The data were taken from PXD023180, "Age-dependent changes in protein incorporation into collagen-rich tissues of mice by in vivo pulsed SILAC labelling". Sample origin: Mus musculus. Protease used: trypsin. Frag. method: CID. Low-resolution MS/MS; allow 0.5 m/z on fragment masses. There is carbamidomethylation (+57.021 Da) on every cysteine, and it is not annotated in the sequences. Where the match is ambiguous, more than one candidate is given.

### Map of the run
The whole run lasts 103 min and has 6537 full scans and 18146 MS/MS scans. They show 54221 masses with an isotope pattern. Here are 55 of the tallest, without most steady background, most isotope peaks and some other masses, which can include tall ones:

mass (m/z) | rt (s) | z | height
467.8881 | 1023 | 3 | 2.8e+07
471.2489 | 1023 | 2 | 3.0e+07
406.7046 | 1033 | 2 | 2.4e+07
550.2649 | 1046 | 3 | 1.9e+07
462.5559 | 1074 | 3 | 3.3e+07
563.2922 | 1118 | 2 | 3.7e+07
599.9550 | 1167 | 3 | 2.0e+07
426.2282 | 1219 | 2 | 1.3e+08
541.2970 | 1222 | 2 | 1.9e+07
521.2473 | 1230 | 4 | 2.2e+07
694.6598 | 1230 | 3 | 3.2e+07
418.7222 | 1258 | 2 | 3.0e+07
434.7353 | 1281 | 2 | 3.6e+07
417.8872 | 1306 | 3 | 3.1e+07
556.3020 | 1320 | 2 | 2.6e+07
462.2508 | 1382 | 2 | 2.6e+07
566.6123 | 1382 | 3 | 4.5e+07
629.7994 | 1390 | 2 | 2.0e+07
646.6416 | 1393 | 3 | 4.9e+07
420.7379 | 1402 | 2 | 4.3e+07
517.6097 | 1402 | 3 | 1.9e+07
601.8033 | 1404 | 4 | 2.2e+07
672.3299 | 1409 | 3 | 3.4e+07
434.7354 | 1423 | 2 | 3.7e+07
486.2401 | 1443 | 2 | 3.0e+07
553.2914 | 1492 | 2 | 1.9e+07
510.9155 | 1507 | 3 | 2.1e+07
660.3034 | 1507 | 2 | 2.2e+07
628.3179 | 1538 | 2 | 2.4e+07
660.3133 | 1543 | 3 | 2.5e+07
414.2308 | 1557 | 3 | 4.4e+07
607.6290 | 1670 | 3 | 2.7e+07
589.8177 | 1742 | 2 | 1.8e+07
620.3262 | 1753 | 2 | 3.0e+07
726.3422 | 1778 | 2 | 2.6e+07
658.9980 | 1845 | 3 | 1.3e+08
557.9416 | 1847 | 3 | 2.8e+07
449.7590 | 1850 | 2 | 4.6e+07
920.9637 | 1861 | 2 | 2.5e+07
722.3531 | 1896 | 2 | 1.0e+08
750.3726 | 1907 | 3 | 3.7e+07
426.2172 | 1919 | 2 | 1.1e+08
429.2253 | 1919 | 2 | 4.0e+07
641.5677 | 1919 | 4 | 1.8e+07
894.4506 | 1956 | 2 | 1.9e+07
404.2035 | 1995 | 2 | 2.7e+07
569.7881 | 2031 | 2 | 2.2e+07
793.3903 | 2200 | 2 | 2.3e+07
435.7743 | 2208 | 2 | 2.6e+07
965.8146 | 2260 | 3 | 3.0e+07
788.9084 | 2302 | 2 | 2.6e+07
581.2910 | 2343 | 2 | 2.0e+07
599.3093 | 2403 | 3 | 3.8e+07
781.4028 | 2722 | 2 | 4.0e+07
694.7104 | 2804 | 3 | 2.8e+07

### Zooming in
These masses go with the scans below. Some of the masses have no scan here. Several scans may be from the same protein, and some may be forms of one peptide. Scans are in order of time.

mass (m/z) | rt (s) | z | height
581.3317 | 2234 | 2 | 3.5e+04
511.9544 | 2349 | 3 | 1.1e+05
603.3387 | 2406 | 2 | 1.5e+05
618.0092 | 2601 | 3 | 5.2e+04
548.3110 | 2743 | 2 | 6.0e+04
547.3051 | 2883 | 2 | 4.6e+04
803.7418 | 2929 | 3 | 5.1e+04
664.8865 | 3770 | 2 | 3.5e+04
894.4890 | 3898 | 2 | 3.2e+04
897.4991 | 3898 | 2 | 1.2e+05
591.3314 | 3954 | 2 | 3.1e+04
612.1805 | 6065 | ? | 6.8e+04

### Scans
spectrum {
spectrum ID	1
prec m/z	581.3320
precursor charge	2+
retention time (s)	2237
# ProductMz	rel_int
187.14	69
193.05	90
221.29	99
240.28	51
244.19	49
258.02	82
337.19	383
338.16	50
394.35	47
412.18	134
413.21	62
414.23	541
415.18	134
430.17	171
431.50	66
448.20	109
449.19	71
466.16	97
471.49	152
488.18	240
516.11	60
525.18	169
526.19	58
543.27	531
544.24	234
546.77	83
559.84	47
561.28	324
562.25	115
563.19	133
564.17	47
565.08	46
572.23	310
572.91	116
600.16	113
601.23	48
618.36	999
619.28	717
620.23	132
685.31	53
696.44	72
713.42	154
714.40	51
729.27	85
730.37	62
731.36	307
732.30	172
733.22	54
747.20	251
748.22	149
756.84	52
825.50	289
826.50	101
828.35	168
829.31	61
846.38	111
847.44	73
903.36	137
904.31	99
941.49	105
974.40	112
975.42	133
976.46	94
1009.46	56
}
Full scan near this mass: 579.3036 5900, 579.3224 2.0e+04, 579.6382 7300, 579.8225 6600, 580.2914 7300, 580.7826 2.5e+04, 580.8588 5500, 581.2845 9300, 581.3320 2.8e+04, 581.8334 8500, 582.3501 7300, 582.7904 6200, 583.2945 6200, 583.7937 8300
Peak annotations: 240.28 (y2 +SK[Label:13C(6)]); 337.19 (y3 +P); 466.16 (y4 +E); 713.42 (y6 +K[Label:13C(6)]L); 828.35 (y7 +D); 941.49 (y8 +L); 471.49 (y8^2); 221.29 (b2 +GY); 825.50 (b7); 1009.46 (b9 +PS); 448.20 (y4-18); 193.05 (a2); 572.23 (precursor-18^2); 714.40 (y6 13C); 826.50 (b7 13C); 829.31 (y7 13C)
Leading candidate: GYLDK[Label:13C(6)]LEPSK[Label:13C(6)] - 99%
Protein: ATP synthase F(1) complex subunit alpha, mitochondrial (Atp5f1a, Q03265)

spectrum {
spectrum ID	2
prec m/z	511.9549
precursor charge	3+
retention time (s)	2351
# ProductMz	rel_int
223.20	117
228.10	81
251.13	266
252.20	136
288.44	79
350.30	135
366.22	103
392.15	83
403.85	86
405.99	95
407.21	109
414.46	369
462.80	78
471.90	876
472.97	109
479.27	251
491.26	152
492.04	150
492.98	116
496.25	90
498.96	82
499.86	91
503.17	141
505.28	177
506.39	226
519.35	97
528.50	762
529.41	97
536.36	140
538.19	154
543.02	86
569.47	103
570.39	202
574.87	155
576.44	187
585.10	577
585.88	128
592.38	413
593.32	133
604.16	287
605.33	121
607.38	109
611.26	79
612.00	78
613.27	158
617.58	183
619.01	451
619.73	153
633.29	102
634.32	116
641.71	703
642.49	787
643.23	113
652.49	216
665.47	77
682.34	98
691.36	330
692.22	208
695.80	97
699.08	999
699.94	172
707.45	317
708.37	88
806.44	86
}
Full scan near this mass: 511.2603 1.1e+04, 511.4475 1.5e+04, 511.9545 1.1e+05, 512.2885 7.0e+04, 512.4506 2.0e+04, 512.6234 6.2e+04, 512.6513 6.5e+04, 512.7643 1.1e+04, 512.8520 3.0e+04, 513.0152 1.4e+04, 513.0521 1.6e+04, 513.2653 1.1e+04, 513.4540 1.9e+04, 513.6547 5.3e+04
Peak annotations: 528.50 (y10^2); 228.10 (b2 +LN); 479.27 (b4 +HN); 613.27 (b5 +K[Label:13C(6)]); 407.21 (b7^2 +LS); 585.10 (y11^2 or b11^2)
Leading candidate: LNHNK[Label:13C(6)]LSDAGLPSR[Label:13C(6)] - 40%
Protein: Keratocan (Kera, O35367), if the peptide is right

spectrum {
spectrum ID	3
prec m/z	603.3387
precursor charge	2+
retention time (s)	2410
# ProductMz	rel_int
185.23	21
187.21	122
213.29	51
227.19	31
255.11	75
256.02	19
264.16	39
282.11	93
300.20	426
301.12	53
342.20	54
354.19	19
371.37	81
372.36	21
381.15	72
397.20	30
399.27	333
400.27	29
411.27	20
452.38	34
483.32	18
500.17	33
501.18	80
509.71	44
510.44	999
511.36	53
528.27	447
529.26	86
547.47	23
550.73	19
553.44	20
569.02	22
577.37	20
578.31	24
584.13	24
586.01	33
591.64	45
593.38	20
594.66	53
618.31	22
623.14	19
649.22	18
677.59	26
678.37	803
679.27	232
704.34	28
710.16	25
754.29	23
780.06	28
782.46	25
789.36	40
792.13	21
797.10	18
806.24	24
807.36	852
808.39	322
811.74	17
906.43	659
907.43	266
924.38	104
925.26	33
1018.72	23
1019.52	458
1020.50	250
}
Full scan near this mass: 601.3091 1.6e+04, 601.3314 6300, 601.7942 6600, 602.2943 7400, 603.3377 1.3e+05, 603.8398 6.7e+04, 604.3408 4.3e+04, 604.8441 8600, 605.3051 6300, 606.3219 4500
Peak annotations: 452.38 (y4); 678.37 (y6 +PE); 807.36 (y7 +E); 906.43 (y8 +V); 1019.52 (y9 +I); 510.44 (y9^2); 187.21 (b2 +SV); 300.20 (b3 +I); 399.27 (b4 +V); 528.27 (b5 +E); 754.29 (b7 +PE); 924.38 (b9 +GI); 264.16 (y2-18); 789.36 (y7-18); 501.18 (y9-18^2); 381.15 (b4-18); 371.37 (a4); 282.11 (y2 or b3-18); 400.27 (b4 13C); 529.26 (b5 13C); 679.27 (y6 13C); 808.39 (y7 13C); 907.43 (y8 13C); 925.26 (b9 13C); 1020.50 (y9 13C)
Leading candidate: SVIVEPEGIEK[Label:13C(6)] - 99%
Protein: Pregnancy zone protein (Pzp, Q61838)

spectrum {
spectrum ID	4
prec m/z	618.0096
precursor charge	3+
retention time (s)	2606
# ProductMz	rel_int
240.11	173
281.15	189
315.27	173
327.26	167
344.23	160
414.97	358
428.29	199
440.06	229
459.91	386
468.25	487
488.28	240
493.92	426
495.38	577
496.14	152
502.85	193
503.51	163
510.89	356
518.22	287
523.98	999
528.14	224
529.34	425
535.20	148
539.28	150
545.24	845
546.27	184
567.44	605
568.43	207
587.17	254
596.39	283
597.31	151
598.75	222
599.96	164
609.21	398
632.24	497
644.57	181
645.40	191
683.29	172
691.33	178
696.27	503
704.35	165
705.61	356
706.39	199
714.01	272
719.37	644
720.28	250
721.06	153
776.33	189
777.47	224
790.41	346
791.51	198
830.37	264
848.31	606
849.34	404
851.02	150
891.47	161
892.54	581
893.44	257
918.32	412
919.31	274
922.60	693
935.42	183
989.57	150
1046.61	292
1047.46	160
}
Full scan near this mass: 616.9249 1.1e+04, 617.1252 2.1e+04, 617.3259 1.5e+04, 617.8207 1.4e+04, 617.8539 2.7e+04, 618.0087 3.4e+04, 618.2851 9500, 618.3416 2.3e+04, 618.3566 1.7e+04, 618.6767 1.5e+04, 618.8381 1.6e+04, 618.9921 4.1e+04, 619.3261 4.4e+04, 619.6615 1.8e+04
Peak annotations: 240.11 (y2 +SK[Label:13C(6)]); 488.28 (y4 +TF); 545.24 (y5 +G); 632.24 (y6 +S); 719.37 (y7 +S); 848.31 (y8 +E); 691.33 (b6); 790.41 (b7 +V); 891.47 (b8 +T); 502.85 (b9^2 +I); 567.44 (b10^2 +E); 683.29 (b13^2 +SSG); 830.37 (y8-18); 493.92 (b9-18^2); 645.40 (b12-18^2); 546.27 (y5 13C); 720.28 (y7 13C); 791.51 (b7 13C); 849.34 (y8 13C)
Leading candidate: SQK[Label:13C(6)]EVLVTIESSGTFSK[Label:13C(6)] - 99%
Protein: Pregnancy zone protein (Pzp, Q61838)

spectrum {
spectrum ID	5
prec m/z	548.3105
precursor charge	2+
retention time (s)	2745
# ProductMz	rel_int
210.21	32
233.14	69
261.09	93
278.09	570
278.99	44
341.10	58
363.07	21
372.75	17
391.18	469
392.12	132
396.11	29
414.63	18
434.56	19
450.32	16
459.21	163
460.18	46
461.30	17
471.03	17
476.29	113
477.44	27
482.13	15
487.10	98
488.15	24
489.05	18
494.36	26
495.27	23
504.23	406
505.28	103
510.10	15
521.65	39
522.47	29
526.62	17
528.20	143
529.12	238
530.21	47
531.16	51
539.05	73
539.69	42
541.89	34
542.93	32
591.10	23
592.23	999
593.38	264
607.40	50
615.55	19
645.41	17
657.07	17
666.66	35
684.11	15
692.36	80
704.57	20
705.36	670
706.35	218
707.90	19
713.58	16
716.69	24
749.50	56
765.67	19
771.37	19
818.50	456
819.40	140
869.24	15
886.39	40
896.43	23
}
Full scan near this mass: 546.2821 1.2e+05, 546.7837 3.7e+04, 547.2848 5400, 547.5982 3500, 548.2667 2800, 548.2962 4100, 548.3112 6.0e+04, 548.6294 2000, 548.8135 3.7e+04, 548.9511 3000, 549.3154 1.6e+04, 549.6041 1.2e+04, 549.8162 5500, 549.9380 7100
Peak annotations: 210.21 (y2 +GK[Label:13C(6)]); 396.11 (y4 +AD); 592.23 (y6 +PV); 705.36 (y7 +L); 818.50 (y8 +I); 278.09 (b2 +YN); 391.18 (b3 +I); 504.23 (b4 +L); 771.37 (b7 +PVA); 886.39 (b8 +D); 261.09 (b2-17); 487.10 (b4-17); 476.29 (a4); 392.12 (b3 13C); 488.15 (b4-17 13C); 505.28 (b4 13C); 593.38 (y6 13C); 706.35 (y7 13C); 819.40 (y8 13C)
Leading candidate: YNILPVADGK[Label:13C(6)] - 99%
Protein: Pregnancy zone protein (Pzp, Q61838)

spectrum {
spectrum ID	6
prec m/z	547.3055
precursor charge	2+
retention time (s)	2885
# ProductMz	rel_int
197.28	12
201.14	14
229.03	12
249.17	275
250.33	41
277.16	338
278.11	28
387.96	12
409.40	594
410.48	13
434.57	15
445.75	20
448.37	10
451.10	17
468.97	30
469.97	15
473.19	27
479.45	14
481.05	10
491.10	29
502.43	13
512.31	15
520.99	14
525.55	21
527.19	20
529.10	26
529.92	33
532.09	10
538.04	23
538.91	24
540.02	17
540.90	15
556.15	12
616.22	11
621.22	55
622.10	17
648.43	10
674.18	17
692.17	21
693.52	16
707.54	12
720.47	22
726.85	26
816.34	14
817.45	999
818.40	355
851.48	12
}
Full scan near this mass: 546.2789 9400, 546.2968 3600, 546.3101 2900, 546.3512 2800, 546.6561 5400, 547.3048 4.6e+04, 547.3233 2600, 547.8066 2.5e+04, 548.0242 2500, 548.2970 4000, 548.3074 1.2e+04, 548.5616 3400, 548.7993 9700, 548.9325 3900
Peak annotations: 621.22 (y5); 720.47 (y6 +V); 817.45 (y7 +P); 409.40 (y7^2); 277.16 (b2 +IY); 473.19 (b4 +PV); 249.17 (a2); 622.10 (y5 13C); 818.40 (y7 13C)
Leading candidate: IYPVGYFTK[Label:13C(6)] - 99%
Protein: Corneodesmosin (Cdsn, Q7TPC1)

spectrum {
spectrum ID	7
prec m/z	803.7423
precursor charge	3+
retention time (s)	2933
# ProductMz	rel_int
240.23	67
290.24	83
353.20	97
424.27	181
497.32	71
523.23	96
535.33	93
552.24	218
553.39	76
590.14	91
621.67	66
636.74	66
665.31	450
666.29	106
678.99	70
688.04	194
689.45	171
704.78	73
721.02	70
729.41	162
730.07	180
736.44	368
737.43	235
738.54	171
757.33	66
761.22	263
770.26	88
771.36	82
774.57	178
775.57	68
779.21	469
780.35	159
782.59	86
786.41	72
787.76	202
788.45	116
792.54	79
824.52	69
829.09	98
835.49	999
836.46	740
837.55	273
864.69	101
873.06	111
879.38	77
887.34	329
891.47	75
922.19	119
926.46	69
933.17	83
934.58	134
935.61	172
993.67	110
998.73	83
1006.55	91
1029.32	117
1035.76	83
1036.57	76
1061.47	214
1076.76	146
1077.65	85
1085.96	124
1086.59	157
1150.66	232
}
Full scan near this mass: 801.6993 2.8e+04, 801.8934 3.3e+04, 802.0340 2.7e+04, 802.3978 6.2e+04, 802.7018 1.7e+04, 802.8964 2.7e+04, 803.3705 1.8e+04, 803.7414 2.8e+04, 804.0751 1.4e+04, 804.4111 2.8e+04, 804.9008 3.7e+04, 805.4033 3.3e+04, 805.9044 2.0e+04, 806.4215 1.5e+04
Peak annotations: 240.23 (y2 +SK[Label:13C(6)]); 353.20 (y3 +L); 424.27 (y4 +A); 552.24 (y5 +Q); 665.31 (y6 +L); 736.44 (y7 +A); 835.49 (y8 +V); 934.58 (y9 +V); 1035.76 (y10 +T); 1150.66 (y11 +D); 879.38 (y17^2); 761.22 (y22^3); 688.04 (b13^2); 787.76 (b15^2 +TV); 873.06 (b17^2 +VA); 993.67 (b19^2 +LQ); 1029.32 (b20^2 +A); 535.33 (y5-17); 926.46 (b9-17); 678.99 (b13-18^2); 729.41 (b14-18^2); 553.39 (y5 13C); 666.29 (y6 13C)
Leading candidate: QQNSHGGFSSTQDTVVALQALSK[Label:13C(6)] - 99%
Protein: Pregnancy zone protein (Pzp, Q61838)

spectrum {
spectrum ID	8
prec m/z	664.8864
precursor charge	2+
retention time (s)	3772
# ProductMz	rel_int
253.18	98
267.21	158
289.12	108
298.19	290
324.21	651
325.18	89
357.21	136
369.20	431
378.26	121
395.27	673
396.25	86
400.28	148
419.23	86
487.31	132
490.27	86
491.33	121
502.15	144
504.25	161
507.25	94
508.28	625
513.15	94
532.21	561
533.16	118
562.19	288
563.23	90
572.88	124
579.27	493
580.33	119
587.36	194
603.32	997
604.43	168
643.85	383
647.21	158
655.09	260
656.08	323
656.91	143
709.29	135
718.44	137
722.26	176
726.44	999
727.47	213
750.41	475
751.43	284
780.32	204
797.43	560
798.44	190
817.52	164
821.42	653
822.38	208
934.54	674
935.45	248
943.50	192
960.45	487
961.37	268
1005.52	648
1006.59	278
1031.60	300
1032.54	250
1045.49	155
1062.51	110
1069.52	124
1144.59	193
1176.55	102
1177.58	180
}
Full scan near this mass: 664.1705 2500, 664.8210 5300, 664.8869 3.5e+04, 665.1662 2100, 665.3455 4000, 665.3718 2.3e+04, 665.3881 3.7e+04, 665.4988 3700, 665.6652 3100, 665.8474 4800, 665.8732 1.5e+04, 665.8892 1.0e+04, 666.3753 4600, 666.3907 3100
Peak annotations: 267.21 (y2 +NK[Label:13C(6)]); 324.21 (y3 +G); 395.27 (y4 +A); 508.28 (y5 +L); 579.27 (y6 +A); 726.44 (y7 +F); 797.43 (y8 +A); 960.45 (y9 +Y); 1031.60 (y10 +A); 1144.59 (y11 +L); 572.88 (y11^2); 298.19 (b3 +ALL); 369.20 (b4 +A); 532.21 (b5 +Y); 603.32 (b6 +A); 750.41 (b7 +F); 821.42 (b8 +A); 934.54 (b9 +L); 1005.52 (b10 +A); 1062.51 (b11 +G); 1176.55 (b12 +N); 490.27 (y5-18); 943.50 (y9-17); 504.25 (a5); 656.08 (precursor-18^2); 396.25 (y4 13C); 533.16 (b5 13C); 580.33 (y6 13C); 604.43 (b6 13C); 727.47 (y7 13C); 751.43 (b7 13C); 798.44 (y8 13C); 822.38 (b8 13C); 935.45 (b9 13C); 961.37 (y9 13C); 1006.59 (b10 13C); 1032.54 (y10 13C)
Leading candidate: ALLAYAFALAGNK[Label:13C(6)] - 99%
Protein: Pregnancy zone protein (Pzp, Q61838)

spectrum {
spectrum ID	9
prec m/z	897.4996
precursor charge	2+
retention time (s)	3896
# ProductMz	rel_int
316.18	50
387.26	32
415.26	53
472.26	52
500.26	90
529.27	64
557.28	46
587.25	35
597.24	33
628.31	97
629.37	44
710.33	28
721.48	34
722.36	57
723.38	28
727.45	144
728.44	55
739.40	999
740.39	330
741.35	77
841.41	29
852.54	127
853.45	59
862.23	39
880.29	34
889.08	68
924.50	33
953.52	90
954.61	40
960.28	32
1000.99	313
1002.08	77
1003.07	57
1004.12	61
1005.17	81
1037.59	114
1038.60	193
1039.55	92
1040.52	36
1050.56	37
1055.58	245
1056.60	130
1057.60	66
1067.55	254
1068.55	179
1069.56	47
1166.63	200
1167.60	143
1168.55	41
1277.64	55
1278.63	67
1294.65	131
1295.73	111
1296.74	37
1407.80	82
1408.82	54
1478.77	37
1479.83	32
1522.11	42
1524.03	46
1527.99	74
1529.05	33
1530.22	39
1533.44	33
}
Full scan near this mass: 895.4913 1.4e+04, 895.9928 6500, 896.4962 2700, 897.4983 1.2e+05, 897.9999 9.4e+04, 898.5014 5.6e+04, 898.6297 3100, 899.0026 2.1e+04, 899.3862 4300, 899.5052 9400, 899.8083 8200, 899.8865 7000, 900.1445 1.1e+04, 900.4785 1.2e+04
Peak annotations: 415.26 (y3 +FDK[Label:13C(6)]); 529.27 (y4 +N); 739.40 (y6 +PL); 852.54 (y7 +L); 953.52 (y8 +T); 1067.55 (y9 +N); 1166.63 (y10 +V); 1294.65 (y11 +Q); 1407.80 (y12 +L); 1478.77 (y13 +A); 316.18 (b3 +APF); 387.26 (b4 +A); 500.26 (b5 +L); 628.31 (b6 +Q); 727.45 (b7 +V); 841.41 (b8 +N); 1055.58 (b10 +TL); 721.48 (y6-18); 722.36 (y6-17); 1050.56 (y9-17); 1277.64 (y11-17); 710.33 (b7-17); 924.50 (b9-18); 1037.59 (b10-18); 1038.60 (b10-17); 472.26 (a5); 629.37 (b6 13C); 723.38 (y6-17 13C); 728.44 (b7 13C); 740.39 (y6 13C); 853.45 (y7 13C); 954.61 (y8 13C); 1039.55 (b10-17 13C); 1056.60 (b10 13C); 1068.55 (y9 13C); 1167.60 (y10 13C); 1295.73 (y11 13C); 1408.82 (y12 13C); 1479.83 (y13 13C)
Leading candidate: APFALQVNTLPLNFDK[Label:13C(6)] - 99%
Protein: Pregnancy zone protein (Pzp, Q61838)

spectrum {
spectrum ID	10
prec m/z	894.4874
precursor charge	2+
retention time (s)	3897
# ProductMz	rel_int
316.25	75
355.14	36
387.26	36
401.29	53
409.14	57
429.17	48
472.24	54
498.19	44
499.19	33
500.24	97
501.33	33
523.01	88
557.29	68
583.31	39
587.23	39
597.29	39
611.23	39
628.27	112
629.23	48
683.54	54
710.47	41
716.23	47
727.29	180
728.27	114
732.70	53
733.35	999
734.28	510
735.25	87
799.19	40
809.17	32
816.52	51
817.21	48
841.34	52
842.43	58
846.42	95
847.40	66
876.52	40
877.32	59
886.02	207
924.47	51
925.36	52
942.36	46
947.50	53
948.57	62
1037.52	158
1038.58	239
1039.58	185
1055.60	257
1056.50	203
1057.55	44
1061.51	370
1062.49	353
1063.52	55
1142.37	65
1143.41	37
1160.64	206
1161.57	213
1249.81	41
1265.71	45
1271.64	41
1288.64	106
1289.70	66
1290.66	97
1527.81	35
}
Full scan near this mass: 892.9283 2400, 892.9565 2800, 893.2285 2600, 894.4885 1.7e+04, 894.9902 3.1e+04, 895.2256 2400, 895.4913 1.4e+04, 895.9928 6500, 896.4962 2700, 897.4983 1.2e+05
Against scan 9, the neutral mass is about 6.02 Da lighter. Shared peaks include that scan's b3, b4, b5, b6, b7, b8 and b10. Moved by the same mass: scan 9's y3 to 409.14, y6 to 733.35, y7 to 846.42, y8 to 947.50, y9 to 1061.51.
Peak annotations: 409.14 (y3 +FDK); 733.35 (y6 +PLN); 846.42 (y7 +L); 947.50 (y8 +T); 1061.51 (y9 +N); 1160.64 (y10 +V); 1288.64 (y11 +Q); 316.25 (b3 +APF); 387.26 (b4 +A); 500.24 (b5 +L); 628.27 (b6 +Q); 727.29 (b7 +V); 841.34 (b8 +N); 942.36 (b9 +T); 1055.60 (b10 +L); 1265.71 (b12 +PL); 716.23 (y6-17); 1271.64 (y11-17); 611.23 (b6-17); 710.47 (b7-17); 924.47 (b9-18); 925.36 (b9-17); 1037.52 (b10-18); 1038.58 (b10-17); 472.24 (a5); 523.01 (y4 or y9-17^2); 501.33 (b5 13C); 629.23 (b6 13C); 734.28 (y6 13C); 847.40 (y7 13C); 1039.58 (b10-17 13C); 1056.50 (b10 13C); 1289.70 (y11 13C)
Leading candidate: APFALQVNTLPLNFDK - 99%
Protein: Pregnancy zone protein (Pzp, Q61838)

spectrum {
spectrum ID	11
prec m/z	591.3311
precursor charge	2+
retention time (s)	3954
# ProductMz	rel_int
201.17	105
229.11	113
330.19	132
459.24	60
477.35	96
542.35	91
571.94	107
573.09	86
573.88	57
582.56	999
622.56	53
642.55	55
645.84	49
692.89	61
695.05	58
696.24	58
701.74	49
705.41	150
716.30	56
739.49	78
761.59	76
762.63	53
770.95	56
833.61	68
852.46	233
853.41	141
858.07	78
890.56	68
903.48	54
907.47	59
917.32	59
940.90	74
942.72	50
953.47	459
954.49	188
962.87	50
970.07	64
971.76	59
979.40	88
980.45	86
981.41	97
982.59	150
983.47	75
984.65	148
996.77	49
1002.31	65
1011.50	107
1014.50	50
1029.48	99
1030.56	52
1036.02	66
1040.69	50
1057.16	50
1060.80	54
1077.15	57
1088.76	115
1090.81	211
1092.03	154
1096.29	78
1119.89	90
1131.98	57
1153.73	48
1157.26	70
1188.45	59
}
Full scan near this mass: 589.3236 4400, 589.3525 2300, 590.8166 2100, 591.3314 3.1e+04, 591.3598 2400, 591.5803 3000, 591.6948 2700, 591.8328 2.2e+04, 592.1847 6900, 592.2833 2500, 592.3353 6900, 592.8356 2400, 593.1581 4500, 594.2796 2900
Peak annotations: 542.35 (y4); 705.41 (y5 +Y); 852.46 (y6 +F); 953.47 (y7 +T); 229.11 (b2 +DL); 330.19 (b3 +T); 1029.48 (b8); 459.24 (b4-18); 1011.50 (b8-18); 201.17 (a2); 477.35 (y7^2 or b4); 582.56 (precursor-18^2); 853.41 (y6 13C); 954.49 (y7 13C); 1030.56 (b8 13C)
Leading candidate: DLTFYYLIK[Label:13C(6)] - 99%
Protein: Pregnancy zone protein (Pzp, Q61838)

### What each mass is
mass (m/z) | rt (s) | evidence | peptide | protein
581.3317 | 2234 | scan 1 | GYLDK[Label:13C(6)]LEPSK[Label:13C(6)] | Atp5f1a
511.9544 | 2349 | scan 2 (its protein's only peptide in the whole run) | LNHNK[Label:13C(6)]LSDAGLPSR[Label:13C(6)] (only a guess) | Kera, if the peptide is right (rests on one peptide)
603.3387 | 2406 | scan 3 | SVIVEPEGIEK[Label:13C(6)] | Pzp
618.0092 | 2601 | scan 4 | SQK[Label:13C(6)]EVLVTIESSGTFSK[Label:13C(6)] | Pzp
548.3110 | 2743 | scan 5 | YNILPVADGK[Label:13C(6)] | Pzp
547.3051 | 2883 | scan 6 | IYPVGYFTK[Label:13C(6)] | Cdsn
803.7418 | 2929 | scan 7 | QQNSHGGFSSTQDTVVALQALSK[Label:13C(6)] | Pzp
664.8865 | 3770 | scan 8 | ALLAYAFALAGNK[Label:13C(6)] | Pzp
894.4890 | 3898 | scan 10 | APFALQVNTLPLNFDK | Pzp
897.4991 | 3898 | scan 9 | APFALQVNTLPLNFDK[Label:13C(6)] | Pzp
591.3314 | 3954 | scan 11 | DLTFYYLIK[Label:13C(6)] | Pzp
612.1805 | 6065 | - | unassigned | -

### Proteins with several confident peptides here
- Scans 3, 4, 5, 7, 8, 9, 10 and 11: 7 peptides of Pregnancy zone protein (Pzp, Q61838). These scans cover residues 491-499, 914-924, 1160-1172, 1259-1281, 1290-1306 and 1348-1373 of its 1495 residues.